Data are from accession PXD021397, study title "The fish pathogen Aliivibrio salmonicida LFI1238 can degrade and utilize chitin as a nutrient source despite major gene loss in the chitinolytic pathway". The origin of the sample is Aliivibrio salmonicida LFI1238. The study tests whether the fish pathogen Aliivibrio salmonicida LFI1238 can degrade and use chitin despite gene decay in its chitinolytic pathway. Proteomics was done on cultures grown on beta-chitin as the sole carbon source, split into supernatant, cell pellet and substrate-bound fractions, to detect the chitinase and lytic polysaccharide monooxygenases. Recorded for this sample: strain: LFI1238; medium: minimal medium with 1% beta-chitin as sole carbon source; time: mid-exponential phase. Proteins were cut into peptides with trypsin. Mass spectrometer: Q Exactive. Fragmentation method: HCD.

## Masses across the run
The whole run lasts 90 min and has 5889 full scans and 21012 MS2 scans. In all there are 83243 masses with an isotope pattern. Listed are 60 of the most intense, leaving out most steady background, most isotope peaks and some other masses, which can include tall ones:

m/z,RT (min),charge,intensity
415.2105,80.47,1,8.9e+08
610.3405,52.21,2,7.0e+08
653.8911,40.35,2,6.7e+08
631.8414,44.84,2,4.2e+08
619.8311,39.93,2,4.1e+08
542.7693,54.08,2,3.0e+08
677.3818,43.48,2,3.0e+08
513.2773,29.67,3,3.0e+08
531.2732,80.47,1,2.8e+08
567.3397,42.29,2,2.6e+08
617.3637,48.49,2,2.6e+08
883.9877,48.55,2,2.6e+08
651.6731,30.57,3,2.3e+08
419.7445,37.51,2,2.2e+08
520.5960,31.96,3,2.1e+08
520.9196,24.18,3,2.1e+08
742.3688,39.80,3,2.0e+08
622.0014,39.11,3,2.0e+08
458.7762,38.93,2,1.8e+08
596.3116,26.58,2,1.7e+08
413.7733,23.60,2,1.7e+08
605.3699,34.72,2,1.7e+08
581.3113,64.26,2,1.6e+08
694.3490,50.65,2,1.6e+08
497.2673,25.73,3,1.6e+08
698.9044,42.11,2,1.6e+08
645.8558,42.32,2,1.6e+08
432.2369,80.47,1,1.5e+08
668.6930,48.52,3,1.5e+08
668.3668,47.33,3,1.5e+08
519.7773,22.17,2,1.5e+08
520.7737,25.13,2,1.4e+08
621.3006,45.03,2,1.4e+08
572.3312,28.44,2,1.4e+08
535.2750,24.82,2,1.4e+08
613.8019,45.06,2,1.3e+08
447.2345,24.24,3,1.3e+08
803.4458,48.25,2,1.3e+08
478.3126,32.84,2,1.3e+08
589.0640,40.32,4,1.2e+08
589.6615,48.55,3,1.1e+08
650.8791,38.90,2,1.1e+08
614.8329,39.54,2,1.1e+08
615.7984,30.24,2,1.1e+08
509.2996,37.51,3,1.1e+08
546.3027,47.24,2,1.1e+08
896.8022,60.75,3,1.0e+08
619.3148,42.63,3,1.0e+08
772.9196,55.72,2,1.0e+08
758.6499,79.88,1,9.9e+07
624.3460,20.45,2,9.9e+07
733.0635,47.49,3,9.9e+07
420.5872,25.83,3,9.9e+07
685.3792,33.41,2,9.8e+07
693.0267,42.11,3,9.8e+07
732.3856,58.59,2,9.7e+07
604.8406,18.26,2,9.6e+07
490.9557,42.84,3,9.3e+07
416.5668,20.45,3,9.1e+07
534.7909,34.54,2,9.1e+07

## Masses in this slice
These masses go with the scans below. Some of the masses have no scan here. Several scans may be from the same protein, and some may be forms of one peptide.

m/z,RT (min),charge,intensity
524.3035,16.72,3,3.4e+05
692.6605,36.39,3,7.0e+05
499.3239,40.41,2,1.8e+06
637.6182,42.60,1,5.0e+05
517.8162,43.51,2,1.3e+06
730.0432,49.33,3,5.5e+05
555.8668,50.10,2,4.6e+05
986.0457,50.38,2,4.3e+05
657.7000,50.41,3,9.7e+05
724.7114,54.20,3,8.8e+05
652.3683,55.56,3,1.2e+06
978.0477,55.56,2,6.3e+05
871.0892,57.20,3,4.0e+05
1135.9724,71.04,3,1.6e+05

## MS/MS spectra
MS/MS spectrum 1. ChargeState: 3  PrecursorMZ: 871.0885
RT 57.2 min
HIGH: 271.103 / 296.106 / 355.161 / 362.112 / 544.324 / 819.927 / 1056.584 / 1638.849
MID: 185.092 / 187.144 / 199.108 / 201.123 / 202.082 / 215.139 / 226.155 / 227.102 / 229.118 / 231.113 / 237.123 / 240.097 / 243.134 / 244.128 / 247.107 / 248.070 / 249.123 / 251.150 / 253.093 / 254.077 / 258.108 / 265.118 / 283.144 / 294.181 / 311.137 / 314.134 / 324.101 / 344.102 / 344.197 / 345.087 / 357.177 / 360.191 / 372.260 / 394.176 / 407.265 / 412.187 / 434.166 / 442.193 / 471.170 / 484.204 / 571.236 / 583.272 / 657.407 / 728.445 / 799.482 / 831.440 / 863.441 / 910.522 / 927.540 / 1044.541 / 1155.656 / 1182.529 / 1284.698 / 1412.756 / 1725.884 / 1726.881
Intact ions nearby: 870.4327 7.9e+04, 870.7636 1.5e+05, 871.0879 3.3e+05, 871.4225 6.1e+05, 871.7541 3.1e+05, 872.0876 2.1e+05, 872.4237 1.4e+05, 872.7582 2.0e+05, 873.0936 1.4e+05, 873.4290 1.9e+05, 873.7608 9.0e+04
Proposed sequence: NSC[Carbamidomethyl]YFTLSPEQEVEQAAIHLFK (prob. 99%)
From: Penicillin-binding protein activator LpoA (lpoA, B6ELI5)
Explained peaks: 294.181: y2, 407.265: y3, 544.324: y4, 657.407: y5, 728.445: y6, 799.482: y7, 927.540: y8, 1056.584: y9, 1155.656: y10, 1284.698: y11, 1412.756: y12, 1638.849: y14, 819.927: y14^2, 1725.884: y15, 863.441: y15^2, 202.082: b2, 362.112: b3, 910.522: y8-NH3, 344.102: b3-H2O, 345.087: b3-NH3, 185.092: int. SP, 187.144: int. TL-CO, 199.108: int. PE-CO, 201.123: int. LS, 215.139: int. TL, 227.102: int. PE, 229.118: int. EV, 231.113: int. FT-H2O, 240.097: int. EQ-H2O, 248.070: int. SC[Carbamidomethyl], 249.123: int. FT, 251.150: int. IH, 258.108: int. EQ, 283.144: int. YF-CO, 296.106: int. C[Carbamidomethyl]Y-CO, 311.137: int. YF, 314.134: int. SPE, 324.101: int. C[Carbamidomethyl]Y, 355.161: int. PEQ, 357.177: int. QEV, 394.176: int. YFT-H2O, 412.187: int. YFT, 442.193: int. SPEQ, 471.170: int. C[Carbamidomethyl]YF, 484.204: int. PEQE, 583.272: int. PEQEV, 1726.881: y15 isotope

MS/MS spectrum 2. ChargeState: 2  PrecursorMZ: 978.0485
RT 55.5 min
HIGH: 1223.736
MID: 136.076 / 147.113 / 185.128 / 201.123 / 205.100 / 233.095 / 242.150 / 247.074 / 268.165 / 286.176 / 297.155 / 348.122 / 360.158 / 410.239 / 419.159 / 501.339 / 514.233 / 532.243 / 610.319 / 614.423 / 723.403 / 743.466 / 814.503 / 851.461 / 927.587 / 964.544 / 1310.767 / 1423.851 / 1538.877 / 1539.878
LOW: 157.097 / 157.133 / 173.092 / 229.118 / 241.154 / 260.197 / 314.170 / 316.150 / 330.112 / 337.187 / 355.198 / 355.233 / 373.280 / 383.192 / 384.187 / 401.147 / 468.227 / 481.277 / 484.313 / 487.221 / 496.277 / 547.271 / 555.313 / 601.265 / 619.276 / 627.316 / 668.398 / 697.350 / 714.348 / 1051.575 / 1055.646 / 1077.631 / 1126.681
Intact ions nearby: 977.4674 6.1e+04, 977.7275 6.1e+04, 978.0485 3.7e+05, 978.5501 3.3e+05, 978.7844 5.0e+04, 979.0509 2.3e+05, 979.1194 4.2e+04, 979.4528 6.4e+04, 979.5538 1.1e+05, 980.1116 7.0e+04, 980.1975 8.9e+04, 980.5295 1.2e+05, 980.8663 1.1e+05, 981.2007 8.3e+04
Proposed sequence: LATMDLSPAQIAEIQLIK (prob. 99%)
From: Penicillin-binding protein activator LpoA (lpoA, B6ELI5)
Explained peaks: 147.113: y1, 260.197: y2, 373.280: y3, 501.339: y4, 614.423: y5, 743.466: y6, 814.503: y7, 927.587: y8, 1055.646: y9, 1126.681: y10, 1223.736: y11, 1310.767: y12, 1423.851: y13, 1538.877: y14, 185.128: b2, 286.176: b3, 532.243: b5, 484.313: y4-NH3, 268.165: b3-H2O, 514.233: b5-H2O, 627.316: b6-H2O, 714.348: b7-H2O, 157.133: a2, 173.092: int. AT, 201.123: int. LS, 205.100: int. TM-CO, 229.118: int. DL, 233.095: int. TM, 242.150: int. QI, 247.074: int. MD, 297.155: int. PAQ, 314.170: int. IAE, 316.150: int. DLS, 330.112: int. TMD-H2O, 348.122: int. TMD, 355.233: int. IQL, 360.158: int. MDL, 384.187: int. SPAQ, 410.239: int. PAQI, 419.159: int. ATMD, 481.277: int. PAQIA, 610.319: int. PAQIAE, 1539.878: y14 isotope

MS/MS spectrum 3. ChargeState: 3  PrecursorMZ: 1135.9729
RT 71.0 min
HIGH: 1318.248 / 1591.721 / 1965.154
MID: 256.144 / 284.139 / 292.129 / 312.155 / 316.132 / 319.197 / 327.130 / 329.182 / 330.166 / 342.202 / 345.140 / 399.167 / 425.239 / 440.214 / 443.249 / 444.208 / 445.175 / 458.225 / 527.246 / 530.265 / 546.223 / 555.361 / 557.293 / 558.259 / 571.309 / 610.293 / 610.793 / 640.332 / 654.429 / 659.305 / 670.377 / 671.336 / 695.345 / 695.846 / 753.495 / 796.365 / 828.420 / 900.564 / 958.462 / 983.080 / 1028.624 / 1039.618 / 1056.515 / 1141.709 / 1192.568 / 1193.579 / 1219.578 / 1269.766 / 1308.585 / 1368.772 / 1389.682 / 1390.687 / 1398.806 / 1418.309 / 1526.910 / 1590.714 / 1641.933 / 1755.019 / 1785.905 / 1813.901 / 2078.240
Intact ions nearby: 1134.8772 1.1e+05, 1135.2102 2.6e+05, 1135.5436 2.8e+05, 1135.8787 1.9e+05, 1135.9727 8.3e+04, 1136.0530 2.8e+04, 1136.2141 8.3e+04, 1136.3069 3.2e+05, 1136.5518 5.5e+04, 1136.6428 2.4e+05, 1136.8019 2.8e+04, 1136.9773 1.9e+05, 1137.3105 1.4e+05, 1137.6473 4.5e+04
Proposed sequence: IIDTQVTPMSEILPILDKEQIQFVVGPLIR (prob. 99%)
From: Penicillin-binding protein activator LpoA (lpoA, B6ELI5)
Explained peaks: 555.361: y5, 654.429: y6, 753.495: y7, 900.564: y8, 1028.624: y9, 1141.709: y10, 1269.766: y11, 1398.806: y12, 1526.910: y13, 1641.933: y14, 1755.019: y15, 1965.154: y17, 983.080: y17^2, 2078.240: y18, 1039.618: y18^2, 1318.248: y23^2, 1368.772: y24^2, 1418.309: y25^2, 342.202: b3, 443.249: b4, 571.309: b5, 670.377: b6, 425.239: b4-H2O, 312.155: int. IDT-H2O, 316.132: int. PMS, 327.130: int. DTQ-H2O, 330.166: int. IDT, 345.140: int. DTQ, 445.175: int. PMSE, 458.225: int. IDTQ, 558.259: int. PMSEI
Probably co-isolated: SQLDRIDPMYLGYFIPWDSFTNYNFATK [z=3] - 319.197: y3, 329.182: b3, 444.208: b4, 828.420: b7, 958.462: y8, 1056.515: b9, 1192.568: y10, 1219.578: b10, 1389.682: b12, 1590.714: y13

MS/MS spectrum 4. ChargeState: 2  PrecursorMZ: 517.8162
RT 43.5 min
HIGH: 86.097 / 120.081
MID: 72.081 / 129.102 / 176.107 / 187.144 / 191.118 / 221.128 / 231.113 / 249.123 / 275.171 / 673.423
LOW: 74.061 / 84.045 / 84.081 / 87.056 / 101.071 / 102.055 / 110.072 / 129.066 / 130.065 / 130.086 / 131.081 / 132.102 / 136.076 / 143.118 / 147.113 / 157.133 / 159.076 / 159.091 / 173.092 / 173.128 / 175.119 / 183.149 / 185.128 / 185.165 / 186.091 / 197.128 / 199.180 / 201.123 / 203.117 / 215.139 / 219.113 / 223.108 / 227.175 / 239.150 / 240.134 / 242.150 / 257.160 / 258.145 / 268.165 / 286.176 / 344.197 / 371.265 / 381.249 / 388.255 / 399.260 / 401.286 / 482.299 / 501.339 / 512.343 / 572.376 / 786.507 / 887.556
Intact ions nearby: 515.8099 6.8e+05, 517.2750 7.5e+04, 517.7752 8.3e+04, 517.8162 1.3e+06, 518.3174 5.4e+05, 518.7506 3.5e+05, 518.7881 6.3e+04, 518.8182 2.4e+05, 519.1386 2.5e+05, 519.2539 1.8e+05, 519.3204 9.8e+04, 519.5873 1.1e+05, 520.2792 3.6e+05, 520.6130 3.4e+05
Proposed sequence: FTLTALLQK (prob. 99%)
From: Molybdopterin molybdenumtransferase (moeA, B6EKQ9)
Explained peaks: 147.113: y1, 275.171: y2, 388.255: y3, 501.339: y4, 572.376: y5, 673.423: y6, 786.507: y7, 887.556: y8, 249.123: b2, 129.102: y1-H2O, 130.086: y1-NH3, 257.160: y2-H2O, 258.145: y2-NH3, 231.113: b2-H2O, 344.197: b3-H2O, 221.128: a2, 157.133: int. AL-CO, 173.092: int. TA, 185.128: int. AL, 187.144: int. TL-CO, 197.128: int. TL-H2O, 199.180: int. LL-CO, 215.139: int. TL, 227.175: int. LL, 242.150: int. LQ, 268.165: int. LTA-H2O, 286.176: int. LTA, 399.260: int. LTAL, 74.061: imm(T), 84.045: imm(Q-NH3), 84.081: imm(K-NH3), 86.097: imm(L/I), 101.071: imm(Q), 120.081: imm(F)

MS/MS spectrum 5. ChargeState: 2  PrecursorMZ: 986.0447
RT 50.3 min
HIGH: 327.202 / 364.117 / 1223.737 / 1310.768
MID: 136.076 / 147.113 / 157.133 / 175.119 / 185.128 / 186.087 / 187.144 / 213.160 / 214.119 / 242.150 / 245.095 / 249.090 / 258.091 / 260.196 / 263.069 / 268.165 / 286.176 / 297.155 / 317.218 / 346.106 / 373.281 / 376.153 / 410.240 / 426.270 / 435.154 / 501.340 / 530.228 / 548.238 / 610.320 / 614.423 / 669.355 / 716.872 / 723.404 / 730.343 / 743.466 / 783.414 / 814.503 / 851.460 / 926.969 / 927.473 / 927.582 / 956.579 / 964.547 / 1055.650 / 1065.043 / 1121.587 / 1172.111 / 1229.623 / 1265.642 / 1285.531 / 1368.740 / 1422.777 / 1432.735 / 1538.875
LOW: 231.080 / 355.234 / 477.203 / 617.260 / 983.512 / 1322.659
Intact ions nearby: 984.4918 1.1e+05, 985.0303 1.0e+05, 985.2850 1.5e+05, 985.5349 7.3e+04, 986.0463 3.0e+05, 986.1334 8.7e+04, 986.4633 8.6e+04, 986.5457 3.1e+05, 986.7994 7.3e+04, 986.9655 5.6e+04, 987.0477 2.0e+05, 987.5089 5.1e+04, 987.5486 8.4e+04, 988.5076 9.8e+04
Relative to scan 2, the neutral mass is about 15.99 Da heavier. Shared peaks include that scan's y5, y6, y7, y8, y9, y11, y12 and y14. Shifted by that mass: scan 2's b5 to 548.238.
Proposed sequence: LATM[Oxidation]DLSPAQIAEIQLIK (prob. 99%)
From: Penicillin-binding protein activator LpoA (lpoA, B6ELI5)
Explained peaks: 147.113: y1, 260.196: y2, 373.281: y3, 501.340: y4, 614.423: y5, 743.466: y6, 814.503: y7, 927.582: y8, 1055.650: y9, 1223.737: y11, 1310.768: y12, 1538.875: y14, 185.128: b2, 286.176: b3, 548.238: b5, 268.165: b3-H2O, 530.228: b5-H2O, 730.343: b7-H2O, 157.133: a2, 297.155: int. PAQ, 346.106: int. TM[Oxidation]D-H2O, 355.234: int. IQL, 364.117: int. TM[Oxidation]D, 376.153: int. M[Oxidation]DL, 410.240: int. PAQI, 435.154: int. ATM[Oxidation]D, 477.203: int. TM[Oxidation]DL, 610.320: int. PAQIAE

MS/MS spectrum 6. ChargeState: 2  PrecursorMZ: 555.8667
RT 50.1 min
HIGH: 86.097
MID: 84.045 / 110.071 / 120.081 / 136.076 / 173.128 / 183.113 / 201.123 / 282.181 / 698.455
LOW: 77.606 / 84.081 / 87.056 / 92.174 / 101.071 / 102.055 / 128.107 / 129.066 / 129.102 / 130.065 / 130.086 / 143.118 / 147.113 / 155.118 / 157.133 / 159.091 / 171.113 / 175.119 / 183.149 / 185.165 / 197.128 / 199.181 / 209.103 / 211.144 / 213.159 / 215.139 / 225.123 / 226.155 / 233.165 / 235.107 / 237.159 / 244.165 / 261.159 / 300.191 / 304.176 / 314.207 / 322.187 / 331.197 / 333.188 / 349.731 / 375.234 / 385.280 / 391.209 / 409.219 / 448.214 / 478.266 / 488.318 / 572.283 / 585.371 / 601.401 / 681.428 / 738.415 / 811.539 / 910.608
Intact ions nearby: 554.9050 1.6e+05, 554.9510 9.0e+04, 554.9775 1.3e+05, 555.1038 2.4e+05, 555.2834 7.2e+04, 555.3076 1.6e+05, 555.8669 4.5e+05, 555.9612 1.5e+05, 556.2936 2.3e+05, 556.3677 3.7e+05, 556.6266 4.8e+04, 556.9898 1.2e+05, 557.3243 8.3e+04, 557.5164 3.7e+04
Proposed sequence: VTVIPLLSRI (prob. 99%)
From: Molybdopterin molybdenumtransferase (moeA, B6EKQ9)
Explained peaks: 375.234: y3, 488.318: y4, 601.401: y5, 698.455: y6, 349.731: y6^2, 811.539: y7, 910.608: y8, 201.123: b2, 300.191: b3, 681.428: y6-NH3, 183.113: b2-H2O, 282.181: b3-H2O, 173.128: a2, 183.149: int. IP-CO, 185.165: int. VI-CO, 211.144: int. IP, 213.159: int. VI, 314.207: int. TVI, 86.097: imm(L/I)
Probably co-isolated: HALSYLQDFLFSPK [z=3] - 147.113: y1, 209.103: b2, 244.165: y2, 322.187: b3, 331.197: y3, 409.219: b4, 478.266: y4, 572.283: b5, 738.415: y6

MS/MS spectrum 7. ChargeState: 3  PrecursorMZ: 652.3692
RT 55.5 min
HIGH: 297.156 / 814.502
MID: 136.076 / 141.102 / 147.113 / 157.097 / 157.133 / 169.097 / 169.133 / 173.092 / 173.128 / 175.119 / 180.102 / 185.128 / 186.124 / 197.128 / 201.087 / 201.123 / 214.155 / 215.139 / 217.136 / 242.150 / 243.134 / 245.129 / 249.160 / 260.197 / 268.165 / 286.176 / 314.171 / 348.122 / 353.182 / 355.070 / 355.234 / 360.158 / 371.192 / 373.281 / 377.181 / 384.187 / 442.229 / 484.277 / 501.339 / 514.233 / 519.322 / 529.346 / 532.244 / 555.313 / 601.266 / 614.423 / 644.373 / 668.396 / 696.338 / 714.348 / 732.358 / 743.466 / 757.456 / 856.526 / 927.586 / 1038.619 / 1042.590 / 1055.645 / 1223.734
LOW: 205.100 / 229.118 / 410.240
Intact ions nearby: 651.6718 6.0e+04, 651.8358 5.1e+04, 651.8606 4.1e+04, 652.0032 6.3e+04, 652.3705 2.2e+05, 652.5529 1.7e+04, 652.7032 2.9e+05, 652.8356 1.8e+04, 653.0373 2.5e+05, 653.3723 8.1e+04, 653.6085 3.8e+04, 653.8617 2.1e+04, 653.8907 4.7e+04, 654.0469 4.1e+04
The same neutral mass as scan 2, in a different charge state and at about the same time. Shared peaks include scan 2's y3, y4, y5, y6, y7, y8, y9 and y11.
Proposed sequence: LATMDLSPAQIAEIQLIK (prob. 99%)
From: Penicillin-binding protein activator LpoA (lpoA, B6ELI5)
Explained peaks: 147.113: y1, 260.197: y2, 373.281: y3, 501.339: y4, 614.423: y5, 743.466: y6, 814.502: y7, 927.586: y8, 1055.645: y9, 1223.734: y11, 185.128: b2, 286.176: b3, 532.244: b5, 732.358: b7, 1038.619: y9-NH3, 519.322: y9-H2O^2, 268.165: b3-H2O, 514.233: b5-H2O, 714.348: b7-H2O, 157.133: a2, 141.102: int. PA-CO, 169.097: int. PA, 173.092: int. AT, 173.128: int. LS-CO, 201.087: int. AE, 201.123: int. LS, 214.155: int. QI-CO, 215.139: int. EI-CO, 229.118: int. DL, 242.150: int. QI, 243.134: int. EI, 297.156: int. PAQ, 314.171: int. IAE, 348.122: int. TMD, 353.182: int. EIQ-H2O, 355.234: int. IQL, 360.158: int. MDL, 371.192: int. EIQ, 384.187: int. SPAQ, 410.240: int. PAQI, 442.229: int. QIAE, 484.277: int. EIQL

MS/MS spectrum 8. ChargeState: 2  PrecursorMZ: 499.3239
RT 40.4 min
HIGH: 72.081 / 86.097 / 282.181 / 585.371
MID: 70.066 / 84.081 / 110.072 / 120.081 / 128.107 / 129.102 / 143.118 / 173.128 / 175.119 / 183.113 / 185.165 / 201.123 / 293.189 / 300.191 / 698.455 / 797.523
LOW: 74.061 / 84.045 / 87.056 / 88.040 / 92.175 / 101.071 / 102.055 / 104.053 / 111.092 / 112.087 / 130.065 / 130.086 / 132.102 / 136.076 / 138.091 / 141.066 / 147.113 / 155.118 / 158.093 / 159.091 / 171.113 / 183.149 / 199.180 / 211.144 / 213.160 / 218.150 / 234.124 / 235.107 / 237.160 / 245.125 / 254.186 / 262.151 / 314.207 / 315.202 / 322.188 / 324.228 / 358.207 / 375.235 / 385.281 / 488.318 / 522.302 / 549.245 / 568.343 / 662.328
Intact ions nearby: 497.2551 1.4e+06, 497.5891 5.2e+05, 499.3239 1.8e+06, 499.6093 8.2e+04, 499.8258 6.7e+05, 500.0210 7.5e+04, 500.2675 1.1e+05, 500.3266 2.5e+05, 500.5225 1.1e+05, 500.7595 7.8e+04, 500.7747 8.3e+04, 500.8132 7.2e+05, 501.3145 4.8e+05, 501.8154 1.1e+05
Against scan 6, the neutral mass is about 113.09 Da lighter. Shared peaks include that scan's b2 and b3. Moved by the same mass, divided by the ion's charge: that scan's y3 to 262.151 (y2 here), y4 to 375.235 (y3 here), y5 to 488.318 (y4 here), y6 to 585.371 (y5 here), y6^2 to 293.189 (y5^2 here).
Proposed sequence: VTVIPLLSR (prob. 99%)
From: Molybdopterin molybdenumtransferase (moeA, B6EKQ9)
Explained peaks: 175.119: y1, 262.151: y2, 375.235: y3, 488.318: y4, 585.371: y5, 293.189: y5^2, 698.455: y6, 797.523: y7, 201.123: b2, 300.191: b3, 158.093: y1-NH3, 245.125: y2-NH3, 358.207: y3-NH3, 568.343: y5-NH3, 183.113: b2-H2O, 282.181: b3-H2O, 173.128: a2, 183.149: int. IP-CO, 185.165: int. VI-CO, 211.144: int. IP, 213.160: int. VI, 314.207: int. TVI, 324.228: int. IPL, 70.066: imm(P), 72.081: imm(V), 74.061: imm(T), 86.097: imm(L/I), 112.087: imm(R-NH3)

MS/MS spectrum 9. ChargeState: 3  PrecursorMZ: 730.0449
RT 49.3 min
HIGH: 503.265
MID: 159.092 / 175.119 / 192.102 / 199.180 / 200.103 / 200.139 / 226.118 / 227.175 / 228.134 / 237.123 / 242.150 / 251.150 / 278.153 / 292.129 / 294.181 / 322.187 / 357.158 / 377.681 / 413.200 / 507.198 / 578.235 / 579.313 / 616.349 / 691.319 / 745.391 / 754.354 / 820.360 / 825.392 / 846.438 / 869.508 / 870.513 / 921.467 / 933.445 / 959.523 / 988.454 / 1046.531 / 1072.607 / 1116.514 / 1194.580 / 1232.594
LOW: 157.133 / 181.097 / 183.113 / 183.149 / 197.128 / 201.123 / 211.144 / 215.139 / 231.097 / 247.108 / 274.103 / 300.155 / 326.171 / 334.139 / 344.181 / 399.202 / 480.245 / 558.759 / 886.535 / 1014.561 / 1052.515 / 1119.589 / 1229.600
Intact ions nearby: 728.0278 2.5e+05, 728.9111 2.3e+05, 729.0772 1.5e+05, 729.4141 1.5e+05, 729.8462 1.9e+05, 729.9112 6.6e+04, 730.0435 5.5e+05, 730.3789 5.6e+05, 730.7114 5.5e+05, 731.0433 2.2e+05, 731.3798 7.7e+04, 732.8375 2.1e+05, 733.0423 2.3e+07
Proposed sequence: LHALGM[Oxidation]DAYQLITELPQMK (prob. 99%)
From: Penicillin-binding protein activator LpoA (lpoA, B6ELI5)
Explained peaks: 278.153: y2, 503.265: y4, 616.349: y5, 745.391: y6, 846.438: y7, 959.523: y8, 1072.607: y9, 251.150: b2, 322.187: b3, 754.354: b7, 377.681: b7^2, 825.392: b8, 413.200: b8^2, 988.454: b9, 1116.514: b10, 558.759: b10^2, 1229.600: b11, 1052.515: b10-CH4SO, 183.149: int. LP-CO, 197.128: int. IT-H2O, 199.180: int. LI-CO, 211.144: int. LP, 215.139: int. IT, 226.118: int. PQ, 227.175: int. LI, 231.097: int. TE, 242.150: int. QL, 292.129: int. YQ, 326.171: int. ITE-H2O, 344.181: int. ITE, 357.158: int. PQM

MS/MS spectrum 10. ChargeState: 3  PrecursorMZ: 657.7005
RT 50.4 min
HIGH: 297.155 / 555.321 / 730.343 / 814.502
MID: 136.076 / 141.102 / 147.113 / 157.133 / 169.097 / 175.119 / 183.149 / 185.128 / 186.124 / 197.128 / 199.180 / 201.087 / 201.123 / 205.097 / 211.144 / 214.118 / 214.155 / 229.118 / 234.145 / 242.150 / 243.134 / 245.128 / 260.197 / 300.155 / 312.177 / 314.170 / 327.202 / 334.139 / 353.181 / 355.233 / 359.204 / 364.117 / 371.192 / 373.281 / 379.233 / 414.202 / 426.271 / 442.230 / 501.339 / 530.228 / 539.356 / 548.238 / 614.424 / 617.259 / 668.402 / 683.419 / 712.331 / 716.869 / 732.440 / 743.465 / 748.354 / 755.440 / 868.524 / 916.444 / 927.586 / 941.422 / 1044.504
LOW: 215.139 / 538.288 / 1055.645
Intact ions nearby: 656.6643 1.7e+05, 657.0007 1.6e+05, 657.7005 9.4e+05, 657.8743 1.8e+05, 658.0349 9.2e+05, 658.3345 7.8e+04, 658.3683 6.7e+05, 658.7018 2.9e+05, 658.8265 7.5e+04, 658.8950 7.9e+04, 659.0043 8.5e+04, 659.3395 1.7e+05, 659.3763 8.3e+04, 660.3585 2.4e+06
The same neutral mass as scan 5, in a different charge state and at about the same time. Shared peaks include that scan's y2, y3, y4, y5, y6, y7, y8 and y9.
Proposed sequence: LATM[Oxidation]DLSPAQIAEIQLIK (prob. 99%)
From: Penicillin-binding protein activator LpoA (lpoA, B6ELI5)
Explained peaks: 147.113: y1, 260.197: y2, 373.281: y3, 501.339: y4, 614.424: y5, 743.465: y6, 814.502: y7, 927.586: y8, 1055.645: y9, 185.128: b2, 548.238: b5, 748.354: b7, 916.444: b9, 1044.504: b10, 530.228: b5-H2O, 730.343: b7-H2O, 157.133: a2, 297.155: int. PAQ, 314.170: int. IAE, 353.181: int. EIQ-H2O, 355.233: int. IQL, 364.117: int. TM[Oxidation]D, 371.192: int. EIQ, 442.230: int. QIAE

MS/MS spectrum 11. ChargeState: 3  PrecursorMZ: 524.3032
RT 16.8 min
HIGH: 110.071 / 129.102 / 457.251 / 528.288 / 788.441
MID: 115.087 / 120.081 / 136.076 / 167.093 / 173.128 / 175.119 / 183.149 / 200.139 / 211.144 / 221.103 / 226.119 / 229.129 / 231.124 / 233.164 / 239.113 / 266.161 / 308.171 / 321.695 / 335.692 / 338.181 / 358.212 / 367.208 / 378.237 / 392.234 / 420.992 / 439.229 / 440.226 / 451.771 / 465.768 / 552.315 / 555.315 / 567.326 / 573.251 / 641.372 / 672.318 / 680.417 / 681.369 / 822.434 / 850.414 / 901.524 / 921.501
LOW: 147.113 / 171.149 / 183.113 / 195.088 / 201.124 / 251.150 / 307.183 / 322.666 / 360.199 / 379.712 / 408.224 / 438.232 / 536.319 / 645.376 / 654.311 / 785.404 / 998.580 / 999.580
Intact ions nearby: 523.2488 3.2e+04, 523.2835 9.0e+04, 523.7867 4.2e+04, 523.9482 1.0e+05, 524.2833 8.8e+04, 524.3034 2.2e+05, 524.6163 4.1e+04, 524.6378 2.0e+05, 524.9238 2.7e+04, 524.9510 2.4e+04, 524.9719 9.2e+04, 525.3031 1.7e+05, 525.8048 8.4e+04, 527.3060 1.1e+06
Proposed sequence: LGHKHPLFLAPQGR (prob. 99%)
From: Penicillin-binding protein activator LpoA (lpoA, B6ELI5)
Explained peaks: 175.119: y1, 360.199: y3, 457.251: y4, 229.129: y4^2, 528.288: y5, 641.372: y6, 788.441: y7, 901.524: y8, 998.580: y9, 308.171: b3, 335.692: b6^2, 392.234: b7^2, 465.768: b8^2, 440.226: y4-NH3, 555.315: b5-H2O, 167.093: int. GH-CO, 183.149: int. PL-CO, 195.088: int. GH, 211.144: int. PL, 226.119: int. PQ, 266.161: int. HK, 358.212: int. PLF, 110.071: imm(H), 120.081: imm(F), 999.580: y9 isotope

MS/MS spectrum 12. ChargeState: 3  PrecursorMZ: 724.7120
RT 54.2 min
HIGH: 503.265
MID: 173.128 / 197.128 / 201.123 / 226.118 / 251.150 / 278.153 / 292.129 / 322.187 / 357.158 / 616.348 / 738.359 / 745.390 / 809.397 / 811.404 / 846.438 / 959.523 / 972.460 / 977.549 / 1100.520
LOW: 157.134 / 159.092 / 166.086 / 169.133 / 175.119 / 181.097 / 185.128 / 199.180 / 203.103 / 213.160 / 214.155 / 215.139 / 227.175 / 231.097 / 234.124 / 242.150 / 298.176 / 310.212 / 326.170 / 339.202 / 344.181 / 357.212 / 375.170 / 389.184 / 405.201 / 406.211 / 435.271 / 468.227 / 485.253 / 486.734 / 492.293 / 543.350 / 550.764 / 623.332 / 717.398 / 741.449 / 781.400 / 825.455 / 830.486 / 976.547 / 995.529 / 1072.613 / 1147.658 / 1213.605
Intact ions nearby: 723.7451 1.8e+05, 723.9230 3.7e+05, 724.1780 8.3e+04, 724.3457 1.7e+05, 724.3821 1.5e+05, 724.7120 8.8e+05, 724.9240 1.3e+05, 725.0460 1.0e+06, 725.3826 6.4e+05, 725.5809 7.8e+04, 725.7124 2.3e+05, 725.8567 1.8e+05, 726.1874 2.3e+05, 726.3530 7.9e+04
Compared with scan 9, the neutral mass is about 16.00 Da lighter. Recurring here: scan 9's b3, y2, y4, y5, y6, y7, y8 and y9. Shifted by that mass, divided by the ion's charge: that scan's b7 to 738.359, b8 to 809.397, b8^2 to 405.201, b9 to 972.460, b10 to 1100.520.
Proposed sequence: LHALGMDAYQLITELPQMK (prob. 99%)
From: Penicillin-binding protein activator LpoA (lpoA, B6ELI5)
Explained peaks: 278.153: y2, 406.211: y3, 503.265: y4, 616.348: y5, 745.390: y6, 846.438: y7, 959.523: y8, 1072.613: y9, 251.150: b2, 322.187: b3, 435.271: b4, 492.293: b5, 623.332: b6, 738.359: b7, 809.397: b8, 405.201: b8^2, 972.460: b9, 486.734: b9^2, 1100.520: b10, 550.764: b10^2, 1213.605: b11, 389.184: y3-NH3, 485.253: y4-H2O, 781.400: a8, 157.134: int. AL-CO, 185.128: int. AL, 197.128: int. IT-H2O, 199.180: int. LI-CO, 203.103: int. TE-CO, 214.155: int. QL-CO, 215.139: int. IT, 226.118: int. PQ, 227.175: int. LI, 231.097: int. TE, 242.150: int. QL, 292.129: int. YQ, 326.170: int. ITE-H2O, 339.202: int. LPQ, 344.181: int. ITE, 357.158: int. PQM

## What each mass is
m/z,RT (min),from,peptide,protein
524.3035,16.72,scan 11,LGHKHPLFLAPQGR,lpoA
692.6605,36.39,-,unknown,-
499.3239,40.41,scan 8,VTVIPLLSR,moeA
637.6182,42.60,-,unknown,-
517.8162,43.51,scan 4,FTLTALLQK,moeA
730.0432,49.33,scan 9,LHALGM[Oxidation]DAYQLITELPQMK,lpoA
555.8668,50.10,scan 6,VTVIPLLSRI,moeA
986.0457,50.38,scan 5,LATM[Oxidation]DLSPAQIAEIQLIK,lpoA
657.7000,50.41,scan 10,LATM[Oxidation]DLSPAQIAEIQLIK,lpoA
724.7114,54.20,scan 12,LHALGMDAYQLITELPQMK,lpoA
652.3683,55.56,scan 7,LATMDLSPAQIAEIQLIK,lpoA
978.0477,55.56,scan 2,LATMDLSPAQIAEIQLIK,lpoA
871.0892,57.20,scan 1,NSC[Carbamidomethyl]YFTLSPEQEVEQAAIHLFK,lpoA
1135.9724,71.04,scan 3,IIDTQVTPMSEILPILDKEQIQFVVGPLIR,lpoA

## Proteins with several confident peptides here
- Scans 1, 2, 3, 5, 7, 9, 10, 11 and 12: 5 peptides of Penicillin-binding protein activator LpoA (lpoA, B6ELI5). These scans cover residues 89-106, 300-329, 359-394 and 549-567 of its 603 residues.
- Scans 4, 6 and 8: 3 peptides of Molybdopterin molybdenumtransferase (moeA, B6EKQ9). These scans cover residues 393-401 and 584-593 of its 593 residues.